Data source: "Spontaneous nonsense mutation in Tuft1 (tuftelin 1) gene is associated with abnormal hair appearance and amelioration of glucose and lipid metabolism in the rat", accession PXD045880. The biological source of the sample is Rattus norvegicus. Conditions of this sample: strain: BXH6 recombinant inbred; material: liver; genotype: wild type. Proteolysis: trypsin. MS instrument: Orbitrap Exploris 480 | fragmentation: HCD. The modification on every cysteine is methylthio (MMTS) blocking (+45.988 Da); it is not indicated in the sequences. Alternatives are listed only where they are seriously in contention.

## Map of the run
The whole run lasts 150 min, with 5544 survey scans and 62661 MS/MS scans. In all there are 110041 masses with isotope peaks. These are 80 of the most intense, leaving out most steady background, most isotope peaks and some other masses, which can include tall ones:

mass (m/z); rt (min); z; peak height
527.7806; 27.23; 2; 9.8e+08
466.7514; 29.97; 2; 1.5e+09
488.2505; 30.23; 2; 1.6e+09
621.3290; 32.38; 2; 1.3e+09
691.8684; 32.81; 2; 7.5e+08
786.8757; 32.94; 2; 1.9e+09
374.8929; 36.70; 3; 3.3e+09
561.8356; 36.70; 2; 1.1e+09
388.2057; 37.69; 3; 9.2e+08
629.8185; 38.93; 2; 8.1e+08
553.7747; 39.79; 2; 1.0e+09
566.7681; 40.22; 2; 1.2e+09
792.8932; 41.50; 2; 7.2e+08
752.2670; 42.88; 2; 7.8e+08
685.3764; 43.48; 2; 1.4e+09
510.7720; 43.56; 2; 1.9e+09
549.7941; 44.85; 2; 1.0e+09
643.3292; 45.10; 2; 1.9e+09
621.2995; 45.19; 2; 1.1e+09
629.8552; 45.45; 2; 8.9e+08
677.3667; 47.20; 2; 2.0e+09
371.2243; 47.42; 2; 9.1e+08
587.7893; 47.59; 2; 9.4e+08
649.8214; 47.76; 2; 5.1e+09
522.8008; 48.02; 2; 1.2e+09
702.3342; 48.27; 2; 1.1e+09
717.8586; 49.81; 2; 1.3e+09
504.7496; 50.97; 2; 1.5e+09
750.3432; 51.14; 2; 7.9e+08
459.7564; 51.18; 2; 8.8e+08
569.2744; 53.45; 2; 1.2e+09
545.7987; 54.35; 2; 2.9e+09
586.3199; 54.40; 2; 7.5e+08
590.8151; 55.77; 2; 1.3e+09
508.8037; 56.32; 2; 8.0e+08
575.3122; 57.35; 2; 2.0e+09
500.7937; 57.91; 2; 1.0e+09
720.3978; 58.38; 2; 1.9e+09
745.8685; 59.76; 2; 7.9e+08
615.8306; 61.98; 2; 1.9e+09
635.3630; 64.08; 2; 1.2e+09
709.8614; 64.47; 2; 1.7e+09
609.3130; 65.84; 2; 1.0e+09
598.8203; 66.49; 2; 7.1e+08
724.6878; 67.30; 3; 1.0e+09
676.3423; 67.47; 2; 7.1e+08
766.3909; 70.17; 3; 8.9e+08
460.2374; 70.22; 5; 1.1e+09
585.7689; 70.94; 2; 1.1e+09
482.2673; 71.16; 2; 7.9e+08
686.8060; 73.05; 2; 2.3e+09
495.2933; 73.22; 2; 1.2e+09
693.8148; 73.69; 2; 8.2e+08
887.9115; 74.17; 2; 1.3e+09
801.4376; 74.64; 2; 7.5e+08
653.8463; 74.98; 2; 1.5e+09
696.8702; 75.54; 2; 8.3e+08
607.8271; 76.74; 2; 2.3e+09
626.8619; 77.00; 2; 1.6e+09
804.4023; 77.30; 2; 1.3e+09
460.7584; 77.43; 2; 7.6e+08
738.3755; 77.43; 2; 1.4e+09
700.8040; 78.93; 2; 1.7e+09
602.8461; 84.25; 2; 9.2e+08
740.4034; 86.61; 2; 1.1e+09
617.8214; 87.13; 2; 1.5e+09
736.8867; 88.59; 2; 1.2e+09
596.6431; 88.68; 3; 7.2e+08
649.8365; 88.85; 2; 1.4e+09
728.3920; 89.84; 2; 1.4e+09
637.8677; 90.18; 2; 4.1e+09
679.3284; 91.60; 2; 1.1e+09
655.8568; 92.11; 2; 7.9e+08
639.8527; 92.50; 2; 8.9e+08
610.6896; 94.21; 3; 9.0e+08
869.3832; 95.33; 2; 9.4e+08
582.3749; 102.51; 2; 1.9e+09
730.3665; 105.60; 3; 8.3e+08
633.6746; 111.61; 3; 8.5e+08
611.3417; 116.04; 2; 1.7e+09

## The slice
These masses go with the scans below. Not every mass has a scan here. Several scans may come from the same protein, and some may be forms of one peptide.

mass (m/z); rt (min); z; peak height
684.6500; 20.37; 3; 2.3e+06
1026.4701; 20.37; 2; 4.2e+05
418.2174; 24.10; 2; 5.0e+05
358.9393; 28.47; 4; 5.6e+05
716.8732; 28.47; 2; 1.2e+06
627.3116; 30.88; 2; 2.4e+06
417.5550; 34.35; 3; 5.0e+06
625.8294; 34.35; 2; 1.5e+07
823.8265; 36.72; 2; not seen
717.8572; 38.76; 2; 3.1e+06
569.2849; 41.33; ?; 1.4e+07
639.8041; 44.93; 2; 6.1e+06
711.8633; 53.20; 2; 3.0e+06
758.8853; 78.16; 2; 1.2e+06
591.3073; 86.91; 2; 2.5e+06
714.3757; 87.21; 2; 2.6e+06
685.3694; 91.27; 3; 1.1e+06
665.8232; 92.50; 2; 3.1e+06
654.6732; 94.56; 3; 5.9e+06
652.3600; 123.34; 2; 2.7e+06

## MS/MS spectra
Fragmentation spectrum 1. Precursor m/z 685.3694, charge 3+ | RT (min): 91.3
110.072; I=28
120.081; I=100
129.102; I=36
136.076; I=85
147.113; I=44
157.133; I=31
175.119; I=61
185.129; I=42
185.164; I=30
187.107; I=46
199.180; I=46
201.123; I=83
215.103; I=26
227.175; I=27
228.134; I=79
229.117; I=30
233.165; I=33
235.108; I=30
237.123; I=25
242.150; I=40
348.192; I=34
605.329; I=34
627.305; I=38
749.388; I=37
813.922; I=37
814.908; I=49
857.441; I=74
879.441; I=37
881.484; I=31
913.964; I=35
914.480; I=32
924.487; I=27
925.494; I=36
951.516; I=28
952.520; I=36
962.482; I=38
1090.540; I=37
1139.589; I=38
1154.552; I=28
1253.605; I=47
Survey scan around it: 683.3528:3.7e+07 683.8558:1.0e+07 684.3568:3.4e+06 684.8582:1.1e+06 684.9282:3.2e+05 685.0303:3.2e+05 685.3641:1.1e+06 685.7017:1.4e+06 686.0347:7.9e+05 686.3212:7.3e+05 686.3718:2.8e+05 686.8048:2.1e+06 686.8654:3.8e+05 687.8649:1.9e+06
Sequence: GGLLSFLLYQEEVGHHVR (very likely)
From: Antigen peptide transporter 2 (TAP2C, Q63521)
What each peak is:
- 110.072: H immonium
- 120.081: F immonium
- 136.076: Y immonium
- 175.119: y1+
- 199.180: int. LL-CO
- 201.123: int. LS
- 227.175: int. LL
- 228.134: b3+
- 229.117: int. EV
- 235.108: int. SF
- 348.192: int. LSF
- 605.329: y5+
- 627.305: y10++
- 813.922: y13++
- 857.441: y14++
- 962.482: y8+
- 1090.540: y9+
- 1253.605: y10+

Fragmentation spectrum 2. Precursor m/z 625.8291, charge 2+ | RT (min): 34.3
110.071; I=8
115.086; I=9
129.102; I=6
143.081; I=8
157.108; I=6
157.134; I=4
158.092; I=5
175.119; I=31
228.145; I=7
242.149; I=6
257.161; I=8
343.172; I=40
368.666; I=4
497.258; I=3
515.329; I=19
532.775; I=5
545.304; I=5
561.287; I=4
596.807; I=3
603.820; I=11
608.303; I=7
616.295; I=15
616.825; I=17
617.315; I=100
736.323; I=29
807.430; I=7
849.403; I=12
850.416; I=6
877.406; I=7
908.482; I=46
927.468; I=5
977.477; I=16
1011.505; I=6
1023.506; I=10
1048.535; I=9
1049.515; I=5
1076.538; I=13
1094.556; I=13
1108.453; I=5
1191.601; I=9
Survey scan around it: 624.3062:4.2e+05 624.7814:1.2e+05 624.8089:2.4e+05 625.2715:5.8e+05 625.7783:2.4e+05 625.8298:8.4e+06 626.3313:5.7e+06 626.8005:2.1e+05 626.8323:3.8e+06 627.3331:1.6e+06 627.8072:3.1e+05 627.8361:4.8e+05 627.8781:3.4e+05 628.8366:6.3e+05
Sequence: RADTYELQVR (near certain)
From: Dolichyl-diphosphooligosaccharide--protein glycosyltransferase subunit MAGT1 (rCG_38031, A6IV36)
What each peak is:
- 157.108: y1-H2O+
- 158.092: y1-NH3+
- 175.119: y1+
- 228.145: b2+
- 242.149: int. LQ
- 257.161: y2-NH3+
- 343.172: b3+
- 368.666: b6++
- 515.329: y4+
- 616.825: parent-H2O++
- 617.315: parent-NH3++
- 736.323: b6+
- 807.430: y6+
- 849.403: b7+
- 908.482: y7+
- 977.477: b8+
- 1023.506: y8+
- 1048.535: a9+
- 1076.538: b9+
- 1094.556: y9+

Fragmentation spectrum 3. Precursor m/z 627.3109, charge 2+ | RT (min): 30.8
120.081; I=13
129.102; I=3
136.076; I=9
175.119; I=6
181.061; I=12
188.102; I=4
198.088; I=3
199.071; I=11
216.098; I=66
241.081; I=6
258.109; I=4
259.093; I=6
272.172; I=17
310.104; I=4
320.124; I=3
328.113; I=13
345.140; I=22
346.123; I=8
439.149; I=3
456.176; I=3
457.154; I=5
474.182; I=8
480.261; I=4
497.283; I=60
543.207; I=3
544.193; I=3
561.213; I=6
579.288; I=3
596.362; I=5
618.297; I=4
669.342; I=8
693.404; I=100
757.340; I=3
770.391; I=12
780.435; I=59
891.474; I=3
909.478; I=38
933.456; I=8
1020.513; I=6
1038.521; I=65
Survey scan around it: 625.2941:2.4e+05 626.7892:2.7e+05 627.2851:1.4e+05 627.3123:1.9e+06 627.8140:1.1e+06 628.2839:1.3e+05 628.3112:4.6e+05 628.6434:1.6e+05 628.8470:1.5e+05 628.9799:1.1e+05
Sequence: SQEESPVPQPR (near certain)
From: Tight junction protein 2 (Tjp2, A0ABK0LFN1)
What each peak is:
- 175.119: y1+
- 188.102: a2+
- 198.088: b2-H2O+
- 199.071: b2-NH3+
- 216.098: b2+
- 241.081: int. EE-H2O
- 258.109: int. QE
- 259.093: int. EE
- 272.172: y2+
- 328.113: b3-NH3+
- 345.140: b3+
- 346.123: int. EES
- 456.176: b4-H2O+
- 457.154: b4-NH3+
- 474.182: b4+
- 480.261: y4-NH3+
- 497.283: y4+
- 543.207: b5-H2O+
- 544.193: b5-NH3+
- 561.213: b5+
- 693.404: y6+
- 757.340: b7+
- 780.435: y7+
- 891.474: y8-H2O+
- 909.478: y8+
- 1020.513: y9-H2O+
- 1038.521: y9+

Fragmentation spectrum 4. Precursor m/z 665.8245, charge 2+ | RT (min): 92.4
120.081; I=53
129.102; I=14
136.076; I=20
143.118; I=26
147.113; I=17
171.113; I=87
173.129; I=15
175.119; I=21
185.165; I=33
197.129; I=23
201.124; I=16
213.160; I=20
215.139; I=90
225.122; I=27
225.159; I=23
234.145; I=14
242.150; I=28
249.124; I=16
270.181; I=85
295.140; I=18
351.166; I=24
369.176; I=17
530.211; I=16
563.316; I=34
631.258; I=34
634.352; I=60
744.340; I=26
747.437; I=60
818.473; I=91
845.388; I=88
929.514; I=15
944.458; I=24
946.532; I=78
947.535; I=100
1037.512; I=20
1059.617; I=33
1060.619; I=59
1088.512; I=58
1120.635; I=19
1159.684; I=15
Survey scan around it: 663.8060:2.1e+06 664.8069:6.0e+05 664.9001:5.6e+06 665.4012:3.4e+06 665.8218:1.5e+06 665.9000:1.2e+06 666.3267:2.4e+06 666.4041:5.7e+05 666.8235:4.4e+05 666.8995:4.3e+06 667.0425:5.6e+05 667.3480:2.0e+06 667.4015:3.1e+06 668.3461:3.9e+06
Sequence: ELGSVTLTCFSK (near certain)
From: Cell adhesion molecule CEACAM1 (Ceacam1, P16573)
What each peak is:
- 120.081: F immonium
- 129.102: y1-H2O+
- 147.113: y1+
- 215.139: a2+
- 225.122: b2-H2O+
- 234.145: y2+
- 369.176: b4-H2O+
- 530.211: y4+
- 631.258: y5+
- 744.340: y6+
- 845.388: y7+
- 944.458: y8+
- 1088.512: y10+
Further peaks fit a co-eluting peptide: VAVLQALASTVTR/2 at m/z 664.90, with b2+ 171.113, y1+ 175.119, b3+ 270.181, y5+ 563.316, y6+ 634.352, y7+ 747.437, y8+ 818.473, y9+ 946.532, y10+ 1059.617

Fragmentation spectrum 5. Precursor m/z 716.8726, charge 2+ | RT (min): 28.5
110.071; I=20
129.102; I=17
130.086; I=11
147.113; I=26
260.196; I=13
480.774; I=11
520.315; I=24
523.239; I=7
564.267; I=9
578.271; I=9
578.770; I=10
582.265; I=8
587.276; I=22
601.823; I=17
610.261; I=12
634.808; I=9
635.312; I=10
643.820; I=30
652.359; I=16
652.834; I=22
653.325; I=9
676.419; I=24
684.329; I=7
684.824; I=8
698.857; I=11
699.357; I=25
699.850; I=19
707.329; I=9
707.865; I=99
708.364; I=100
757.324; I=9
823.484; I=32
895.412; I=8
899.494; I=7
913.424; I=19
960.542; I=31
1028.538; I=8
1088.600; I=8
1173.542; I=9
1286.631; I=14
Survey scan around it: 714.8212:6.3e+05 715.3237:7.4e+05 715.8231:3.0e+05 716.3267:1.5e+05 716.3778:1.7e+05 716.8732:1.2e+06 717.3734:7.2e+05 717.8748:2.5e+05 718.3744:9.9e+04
Sequence: ETNQHFRPYLK (near certain)
From: Ectonucleotide pyrophosphatase/phosphodiesterase family member 1 (Enpp1, Q924C3)
What each peak is:
- 110.071: H immonium
- 129.102: y1-H2O+
- 130.086: y1-NH3+
- 147.113: y1+
- 260.196: y2+
- 480.774: y7++
- 520.315: y4+
- 578.271: b9-H2O++
- 578.770: b9-NH3++
- 582.265: a5+
- 587.276: b9++
- 601.823: y9++
- 610.261: b5+
- 634.808: b10-H2O++
- 635.312: b10-NH3++
- 643.820: b10++
- 652.359: y10++
- 676.419: y5+
- 707.865: parent-H2O++
- 708.364: parent-NH3++
- 757.324: b6+
- 823.484: y6+
- 895.412: b7-H2O+
- 913.424: b7+
- 960.542: y7+
- 1088.600: y8+
- 1173.542: b9+
- 1286.631: b10+

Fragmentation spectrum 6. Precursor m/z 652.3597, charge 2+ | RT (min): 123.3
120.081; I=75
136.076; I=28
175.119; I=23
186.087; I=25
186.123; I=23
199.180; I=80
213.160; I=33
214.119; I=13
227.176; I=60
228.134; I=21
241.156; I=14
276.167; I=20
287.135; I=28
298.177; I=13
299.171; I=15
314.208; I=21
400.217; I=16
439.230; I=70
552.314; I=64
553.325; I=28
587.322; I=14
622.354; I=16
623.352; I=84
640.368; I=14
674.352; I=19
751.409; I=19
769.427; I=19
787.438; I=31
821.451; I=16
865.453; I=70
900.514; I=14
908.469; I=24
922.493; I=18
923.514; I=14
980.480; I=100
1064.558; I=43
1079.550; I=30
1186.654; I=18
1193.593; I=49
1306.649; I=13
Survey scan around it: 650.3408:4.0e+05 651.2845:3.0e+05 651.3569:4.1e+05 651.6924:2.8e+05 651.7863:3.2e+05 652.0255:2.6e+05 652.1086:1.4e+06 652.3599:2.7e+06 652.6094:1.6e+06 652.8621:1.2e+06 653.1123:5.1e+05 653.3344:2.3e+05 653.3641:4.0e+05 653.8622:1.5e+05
Sequence: VAAGISFAIPSDR (likely)
From: Serine protease HTRA3 (Htra3, D3ZA76), if the peptide is right
What each peak is:
- 120.081: F immonium
- 175.119: y1+
- 299.171: b4+
- 587.322: y5+

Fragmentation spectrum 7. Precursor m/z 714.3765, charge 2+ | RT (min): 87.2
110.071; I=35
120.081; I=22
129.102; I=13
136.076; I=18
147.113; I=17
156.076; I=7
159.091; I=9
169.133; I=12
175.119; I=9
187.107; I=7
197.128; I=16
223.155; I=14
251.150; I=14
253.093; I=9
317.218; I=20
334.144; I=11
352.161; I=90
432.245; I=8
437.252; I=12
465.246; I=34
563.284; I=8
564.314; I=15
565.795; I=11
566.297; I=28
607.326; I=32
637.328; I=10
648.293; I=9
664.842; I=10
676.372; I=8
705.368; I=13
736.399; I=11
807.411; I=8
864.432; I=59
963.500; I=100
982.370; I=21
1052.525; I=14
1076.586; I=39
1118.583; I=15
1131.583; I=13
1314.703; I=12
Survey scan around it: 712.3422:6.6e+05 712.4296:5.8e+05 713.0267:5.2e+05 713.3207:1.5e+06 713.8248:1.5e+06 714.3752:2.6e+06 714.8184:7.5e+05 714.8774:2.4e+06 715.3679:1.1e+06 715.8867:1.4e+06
Sequence: VDHIVGMLMDGLK (near certain)
From: Ectonucleotide pyrophosphatase/phosphodiesterase family member 1 (Enpp1, Q924C3)
What each peak is:
- 110.071: H immonium
- 129.102: y1-H2O+
- 147.113: y1+
- 187.107: a2+
- 223.155: int. HI-CO
- 251.150: int. HI
- 253.093: int. DH
- 317.218: y3+
- 352.161: b3+
- 432.245: y4+
- 437.252: a4+
- 465.246: b4+
- 563.284: y5+
- 564.314: b5+
- 607.326: y11++
- 664.842: y12++
- 676.372: y6+
- 705.368: parent-H2O++
- 807.411: y7+
- 864.432: y8+
- 963.500: y9+
- 1076.586: y10+

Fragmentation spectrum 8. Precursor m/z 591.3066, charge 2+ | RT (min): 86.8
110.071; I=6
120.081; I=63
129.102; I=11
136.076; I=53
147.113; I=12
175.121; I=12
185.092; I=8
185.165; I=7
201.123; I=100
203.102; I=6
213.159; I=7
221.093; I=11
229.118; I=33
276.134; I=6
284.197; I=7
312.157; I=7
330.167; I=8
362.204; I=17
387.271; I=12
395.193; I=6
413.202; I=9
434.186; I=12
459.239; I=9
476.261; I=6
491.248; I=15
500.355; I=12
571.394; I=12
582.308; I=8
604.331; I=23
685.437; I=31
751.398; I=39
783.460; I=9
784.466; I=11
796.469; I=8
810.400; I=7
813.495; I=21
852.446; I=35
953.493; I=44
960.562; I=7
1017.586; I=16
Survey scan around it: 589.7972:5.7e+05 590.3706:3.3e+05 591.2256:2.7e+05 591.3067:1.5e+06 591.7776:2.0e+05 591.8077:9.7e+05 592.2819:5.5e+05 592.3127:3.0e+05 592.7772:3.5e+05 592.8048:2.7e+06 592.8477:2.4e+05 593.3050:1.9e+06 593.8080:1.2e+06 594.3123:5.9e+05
Sequence: DLTTFLESQK (near certain)
From: Serine/threonine-protein kinase TAO3 (Taok3, Q53UA7)
What each peak is:
- 120.081: F immonium
- 129.102: y1-H2O+
- 147.113: y1+
- 185.092: int. TT-H2O
- 201.123: a2+
- 203.102: int. TT
- 229.118: b2+
- 312.157: b3-H2O+
- 330.167: b3+
- 362.204: y3+
- 413.202: b4-H2O+
- 491.248: y4+
- 604.331: y5+
- 751.398: y6+
- 852.446: y7+
- 953.493: y8+

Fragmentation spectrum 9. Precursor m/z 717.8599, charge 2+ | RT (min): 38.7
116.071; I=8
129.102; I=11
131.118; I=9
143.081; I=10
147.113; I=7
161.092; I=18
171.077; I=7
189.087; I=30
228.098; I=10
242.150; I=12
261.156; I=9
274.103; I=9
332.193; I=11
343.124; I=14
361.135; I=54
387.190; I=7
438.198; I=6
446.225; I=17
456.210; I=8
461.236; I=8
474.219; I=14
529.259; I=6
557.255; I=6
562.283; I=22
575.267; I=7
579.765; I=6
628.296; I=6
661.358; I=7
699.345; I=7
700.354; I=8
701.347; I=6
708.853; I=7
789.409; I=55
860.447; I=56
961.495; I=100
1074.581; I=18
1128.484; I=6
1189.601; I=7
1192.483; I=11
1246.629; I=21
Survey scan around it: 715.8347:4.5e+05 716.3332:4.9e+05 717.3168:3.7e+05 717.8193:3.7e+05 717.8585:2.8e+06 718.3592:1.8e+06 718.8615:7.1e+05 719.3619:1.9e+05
Sequence: STGDITAAGVTEANK (near certain)
From: Tight junction protein 2 (Tjp2, A0ABK0LFN1)
What each peak is:
- 129.102: y1-H2O+
- 143.081: int. AA
- 147.113: y1+
- 161.092: a2+
- 171.077: b2-H2O+
- 189.087: b2+
- 228.098: b3-H2O+
- 261.156: y2+
- 274.103: int. TGD
- 332.193: y3+
- 343.124: b4-H2O+
- 361.135: b4+
- 387.190: int. TGDI
- 446.225: a5+
- 456.210: b5-H2O+
- 461.236: y4+
- 474.219: b5+
- 557.255: b6-H2O+
- 562.283: y5+
- 575.267: b6+
- 628.296: b7-H2O+
- 661.358: y6+
- 701.347: y7-NH3+
- 708.853: parent-H2O++
- 789.409: y8+
- 860.447: y9+
- 961.495: y10+
- 1074.581: y11+
- 1189.601: y12+
- 1246.629: y13+

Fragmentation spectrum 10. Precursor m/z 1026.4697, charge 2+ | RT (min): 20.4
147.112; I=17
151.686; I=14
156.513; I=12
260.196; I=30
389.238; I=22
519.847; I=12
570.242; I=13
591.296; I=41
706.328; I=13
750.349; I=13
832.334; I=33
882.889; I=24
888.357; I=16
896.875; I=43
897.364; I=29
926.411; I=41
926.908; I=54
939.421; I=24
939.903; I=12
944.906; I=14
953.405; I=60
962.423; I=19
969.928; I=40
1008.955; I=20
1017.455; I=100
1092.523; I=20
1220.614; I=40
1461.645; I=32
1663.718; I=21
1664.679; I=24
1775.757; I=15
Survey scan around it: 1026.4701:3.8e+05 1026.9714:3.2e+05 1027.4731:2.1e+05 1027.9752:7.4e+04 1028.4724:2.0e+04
Sequence: LSSGNEEDKKEEDSDEIK (near certain)
From: Cysteine and histidine-rich domain-containing protein 1 (Chordc1, D4A4T9)
What each peak is:
- 147.112: y1+
- 260.196: y2+
- 389.238: y3+
- 570.242: b6-H2O+
- 591.296: y5+
- 706.328: y6+
- 832.334: b8+
- 882.889: y15++
- 888.357: b16-NH3++
- 896.875: b16++
- 926.411: y16++
- 926.908: y16++ M+1
- 944.906: b17-NH3++
- 953.405: b17++
- 969.928: y17++
- 1017.455: parent-H2O++
- 1092.523: y9+
- 1220.614: y10+
- 1461.645: b13+
- 1663.718: b15+

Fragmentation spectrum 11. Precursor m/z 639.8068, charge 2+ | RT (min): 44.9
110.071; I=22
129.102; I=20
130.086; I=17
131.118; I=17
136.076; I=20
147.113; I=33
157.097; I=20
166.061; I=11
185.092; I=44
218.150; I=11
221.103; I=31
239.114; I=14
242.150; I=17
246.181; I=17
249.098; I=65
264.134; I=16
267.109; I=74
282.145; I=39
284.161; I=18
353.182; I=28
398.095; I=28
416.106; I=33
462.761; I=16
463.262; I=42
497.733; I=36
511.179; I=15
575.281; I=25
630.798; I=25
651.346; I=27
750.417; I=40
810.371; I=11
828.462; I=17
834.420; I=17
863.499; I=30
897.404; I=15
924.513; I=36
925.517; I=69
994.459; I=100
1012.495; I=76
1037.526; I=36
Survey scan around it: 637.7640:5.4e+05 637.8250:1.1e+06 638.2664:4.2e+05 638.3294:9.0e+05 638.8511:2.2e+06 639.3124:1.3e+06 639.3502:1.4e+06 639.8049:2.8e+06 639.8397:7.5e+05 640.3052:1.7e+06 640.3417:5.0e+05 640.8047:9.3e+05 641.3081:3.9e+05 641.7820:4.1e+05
Sequence: EHCIVNYQVK (near certain)
From: Carboxymethylenebutenolidase homolog (Cmbl, Q7TP52)
What each peak is:
- 110.071: H immonium
- 129.102: y1-H2O+
- 130.086: y1-NH3+
- 136.076: Y immonium
- 147.113: y1+
- 239.114: a2+
- 246.181: y2+
- 249.098: b2-H2O+
- 267.109: b2+
- 398.095: b3-H2O+
- 416.106: b3+
- 511.179: b4-H2O+
- 575.281: y9++
- 630.798: parent-H2O++
- 651.346: y5+
- 750.417: y6+
- 863.499: y7+
- 1012.495: y8+

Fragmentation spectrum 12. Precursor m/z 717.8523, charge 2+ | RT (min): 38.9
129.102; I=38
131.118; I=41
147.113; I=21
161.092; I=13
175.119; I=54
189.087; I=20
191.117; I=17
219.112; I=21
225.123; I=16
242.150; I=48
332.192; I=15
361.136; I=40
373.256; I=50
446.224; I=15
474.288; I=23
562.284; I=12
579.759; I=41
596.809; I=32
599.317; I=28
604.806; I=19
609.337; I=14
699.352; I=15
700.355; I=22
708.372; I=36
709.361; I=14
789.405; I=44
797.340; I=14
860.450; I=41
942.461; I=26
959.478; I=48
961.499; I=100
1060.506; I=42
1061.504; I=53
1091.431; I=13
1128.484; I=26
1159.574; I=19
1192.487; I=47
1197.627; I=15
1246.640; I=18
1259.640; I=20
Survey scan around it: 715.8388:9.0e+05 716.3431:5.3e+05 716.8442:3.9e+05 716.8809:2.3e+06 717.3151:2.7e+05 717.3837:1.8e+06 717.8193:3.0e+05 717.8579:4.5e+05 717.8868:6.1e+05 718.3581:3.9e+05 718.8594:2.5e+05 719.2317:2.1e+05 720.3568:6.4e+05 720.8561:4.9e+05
The same precursor as scan 9 and at about the same time. Shared peaks include that scan's b4+, y1+, y3+, y5+, y8+, y9+, y10+ and y13+.
Sequence: STGDITAAGVTEANK (very likely)
From: Tight junction protein 2 (Tjp2, A0ABK0LFN1)
What each peak is:
- 129.102: y1-H2O+
- 147.113: y1+
- 161.092: a2+
- 189.087: b2+
- 332.192: y3+
- 361.136: b4+
- 562.284: y5+
- 700.355: y7-H2O+
- 789.405: y8+
- 860.450: y9+
- 961.499: y10+
- 1246.640: y13+
Further peaks fit a co-eluting peptide: AFVRPSGTEDVVR/2 at m/z 716.88, with y1+ 175.119, b2+ 219.112, y3+ 373.256, y9+ 959.478, b10+ 1060.506, b11+ 1159.574

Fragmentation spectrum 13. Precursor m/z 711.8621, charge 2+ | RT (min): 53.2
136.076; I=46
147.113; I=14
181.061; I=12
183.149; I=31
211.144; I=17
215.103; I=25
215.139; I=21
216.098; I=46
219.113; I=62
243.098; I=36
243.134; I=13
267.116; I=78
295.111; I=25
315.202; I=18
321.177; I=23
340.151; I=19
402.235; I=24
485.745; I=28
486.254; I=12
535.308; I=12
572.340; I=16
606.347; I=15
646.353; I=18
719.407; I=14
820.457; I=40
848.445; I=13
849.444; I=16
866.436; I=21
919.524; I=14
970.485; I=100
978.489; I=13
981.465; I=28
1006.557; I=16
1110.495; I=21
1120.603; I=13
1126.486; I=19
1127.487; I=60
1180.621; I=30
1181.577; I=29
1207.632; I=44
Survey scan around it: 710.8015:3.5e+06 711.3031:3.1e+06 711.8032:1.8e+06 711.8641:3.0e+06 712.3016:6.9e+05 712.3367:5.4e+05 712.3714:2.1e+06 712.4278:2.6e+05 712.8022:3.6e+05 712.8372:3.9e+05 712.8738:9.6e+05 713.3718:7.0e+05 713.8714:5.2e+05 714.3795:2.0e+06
Sequence: SQSNSVTFGISPAK (near certain)
From: Complement C8 alpha chain (C8a, D3ZWD6)
What each peak is:
- 147.113: y1+
- 216.098: b2+
- 315.202: y3+
- 402.235: y4+
- 572.340: y6+
- 719.407: y7+
- 820.457: y8+
- 919.524: y9+
- 1006.557: y10+
- 1120.603: y11+
- 1207.632: y12+
Further peaks fit a co-eluting peptide: YMCENQATISSK/2 at m/z 710.80, with b2+ 295.111, y3+ 321.177, y5+ 535.308, y6+ 606.347, y8+ 848.445, y10+ 1126.486

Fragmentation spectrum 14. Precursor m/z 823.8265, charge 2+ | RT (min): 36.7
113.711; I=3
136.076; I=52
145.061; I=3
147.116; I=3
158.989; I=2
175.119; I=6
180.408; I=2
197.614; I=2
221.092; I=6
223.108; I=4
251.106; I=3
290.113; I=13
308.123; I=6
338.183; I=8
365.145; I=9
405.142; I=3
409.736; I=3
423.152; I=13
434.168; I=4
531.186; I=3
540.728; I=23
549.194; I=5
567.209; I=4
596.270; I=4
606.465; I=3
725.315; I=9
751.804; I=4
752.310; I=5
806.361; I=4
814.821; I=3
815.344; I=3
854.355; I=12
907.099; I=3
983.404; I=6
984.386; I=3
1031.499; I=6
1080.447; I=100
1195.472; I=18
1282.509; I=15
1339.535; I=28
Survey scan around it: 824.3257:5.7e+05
Sequence: GSYGSDPEEEEEYR (near certain)
From: Tight junction protein 2 (Tjp2, A0ABK0LFN1)
What each peak is:
- 136.076: Y immonium
- 145.061: b2+
- 175.119: y1+
- 221.092: int. YG
- 290.113: b3-H2O+
- 308.123: b3+
- 338.183: y2+
- 365.145: b4+
- 423.152: int. YGSD
- 434.168: b5-H2O+
- 540.728: y8++
- 549.194: b6-H2O+
- 567.209: b6+
- 596.270: y4+
- 725.315: y5+
- 751.804: y12++
- 752.310: y12++ M+1
- 814.821: parent-H2O++
- 854.355: y6+
- 983.404: y7+
- 1080.447: y8+
- 1195.472: y9+
- 1282.509: y10+
- 1339.535: y11+

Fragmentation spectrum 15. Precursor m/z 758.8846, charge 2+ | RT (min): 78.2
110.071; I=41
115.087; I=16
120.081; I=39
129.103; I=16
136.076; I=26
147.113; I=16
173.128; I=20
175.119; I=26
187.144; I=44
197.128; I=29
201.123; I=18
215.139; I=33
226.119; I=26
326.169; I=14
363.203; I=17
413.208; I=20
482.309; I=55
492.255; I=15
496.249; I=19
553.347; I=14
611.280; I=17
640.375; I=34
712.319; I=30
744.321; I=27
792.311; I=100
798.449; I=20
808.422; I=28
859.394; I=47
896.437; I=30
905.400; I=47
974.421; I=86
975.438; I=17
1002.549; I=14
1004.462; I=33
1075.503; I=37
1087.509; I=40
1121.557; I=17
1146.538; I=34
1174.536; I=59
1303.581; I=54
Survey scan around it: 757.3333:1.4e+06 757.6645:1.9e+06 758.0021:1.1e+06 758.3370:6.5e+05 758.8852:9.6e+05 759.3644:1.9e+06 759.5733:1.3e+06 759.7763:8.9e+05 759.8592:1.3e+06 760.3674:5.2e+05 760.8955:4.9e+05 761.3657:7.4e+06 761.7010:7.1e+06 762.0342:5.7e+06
Sequence: IGTVAAVLPAGGCGER (likely); or ITGVAAVLPAGGCGER (long shot)
The order of two neighbouring residues is in doubt.
From: D-ribitol-5-phosphate cytidylyltransferase (Crppa, Q5S6T3), if the peptide is right
What each peak is (first sequence):
- 175.119: y1+
- 226.119: int. PAG
- 792.311: y8+
- 905.400: y9+
- 1004.462: y10+
- 1075.503: y11+
- 1146.538: y12+
Further peaks fit a co-eluting peptide: LTESLDFTDYASR/2 at m/z 759.36, with b2+ 215.139, y4+ 496.249, y5+ 611.280, y7+ 859.394, y8+ 974.421, y9+ 1087.509, y10+ 1174.536, y11+ 1303.581

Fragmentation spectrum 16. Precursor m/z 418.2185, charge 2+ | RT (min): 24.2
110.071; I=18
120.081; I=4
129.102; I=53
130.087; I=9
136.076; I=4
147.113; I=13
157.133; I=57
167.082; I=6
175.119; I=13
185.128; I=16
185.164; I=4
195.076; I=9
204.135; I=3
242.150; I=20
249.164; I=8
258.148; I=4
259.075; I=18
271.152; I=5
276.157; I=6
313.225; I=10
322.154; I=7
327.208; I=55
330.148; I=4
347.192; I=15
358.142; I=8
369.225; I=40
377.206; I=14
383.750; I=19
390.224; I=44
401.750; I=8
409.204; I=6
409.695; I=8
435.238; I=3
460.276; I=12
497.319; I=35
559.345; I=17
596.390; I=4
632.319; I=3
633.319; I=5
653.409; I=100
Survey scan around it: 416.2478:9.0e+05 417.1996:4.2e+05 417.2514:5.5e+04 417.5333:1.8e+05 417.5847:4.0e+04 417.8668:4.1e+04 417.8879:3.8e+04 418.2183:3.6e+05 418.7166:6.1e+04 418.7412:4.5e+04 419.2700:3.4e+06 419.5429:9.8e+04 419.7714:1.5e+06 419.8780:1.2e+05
Sequence: EM[Oxidation]VLAEK (near certain)
From: Dolichyl-diphosphooligosaccharide--protein glycosyltransferase subunit MAGT1 (rCG_38031, A6IV36)
What each peak is:
- 129.102: y1-H2O+
- 130.087: y1-NH3+
- 147.113: y1+
- 258.148: y2-H2O+
- 259.075: b2-H2O+
- 276.157: y2+
- 347.192: y3+
- 358.142: b3-H2O+
- 460.276: y4+
- 559.345: y5+

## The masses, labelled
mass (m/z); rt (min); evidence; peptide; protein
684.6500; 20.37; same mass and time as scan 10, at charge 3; LSSGNEEDKKEEDSDEIK; Chordc1
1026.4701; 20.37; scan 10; LSSGNEEDKKEEDSDEIK; Chordc1
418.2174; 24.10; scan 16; EM[Oxidation]VLAEK; Dolichyl-diphosphooligosaccharide--protein glycosyltransferase subunit MAGT1 (A6IV36)
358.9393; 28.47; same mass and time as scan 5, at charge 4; ETNQHFRPYLK; Enpp1
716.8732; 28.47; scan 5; ETNQHFRPYLK; Enpp1
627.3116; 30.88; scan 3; SQEESPVPQPR; Tjp2
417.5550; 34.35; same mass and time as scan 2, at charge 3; RADTYELQVR; Dolichyl-diphosphooligosaccharide--protein glycosyltransferase subunit MAGT1 (A6IV36)
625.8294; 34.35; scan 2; RADTYELQVR; Dolichyl-diphosphooligosaccharide--protein glycosyltransferase subunit MAGT1 (A6IV36)
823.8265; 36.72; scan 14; GSYGSDPEEEEEYR; Tjp2
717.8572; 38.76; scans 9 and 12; STGDITAAGVTEANK; Tjp2
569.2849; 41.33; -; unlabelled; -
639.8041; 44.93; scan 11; EHCIVNYQVK; Cmbl
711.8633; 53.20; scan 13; SQSNSVTFGISPAK; C8a
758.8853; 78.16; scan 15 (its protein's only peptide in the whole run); IGTVAAVLPAGGCGER (uncertain); Crppa, if the peptide is right (rests on one peptide)
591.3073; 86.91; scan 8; DLTTFLESQK; Taok3
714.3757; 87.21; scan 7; VDHIVGMLMDGLK; Enpp1
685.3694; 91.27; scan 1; GGLLSFLLYQEEVGHHVR; TAP2C
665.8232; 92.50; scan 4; ELGSVTLTCFSK; Ceacam1
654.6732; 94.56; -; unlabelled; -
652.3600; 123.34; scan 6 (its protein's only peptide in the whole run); VAAGISFAIPSDR (uncertain); Htra3, if the peptide is right (rests on one peptide)

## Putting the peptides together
- Scans 2 and 16: 2 peptides of Dolichyl-diphosphooligosaccharide--protein glycosyltransferase subunit MAGT1 (rCG_38031, A6IV36). These scans cover residues 67-73 and 183-192 of its 368 residues.
- Scans 3, 9, 12 and 14: 3 peptides of Tight junction protein 2 (Tjp2, A0ABK0LFN1). These scans cover residues 509-523, 527-537 and 1198-1211 of its 1234 residues.
- Scans 5 and 7: 2 peptides of Ectonucleotide pyrophosphatase/phosphodiesterase family member 1 (Enpp1, Q924C3). These scans cover residues 378-390 and 464-474 of its 906 residues.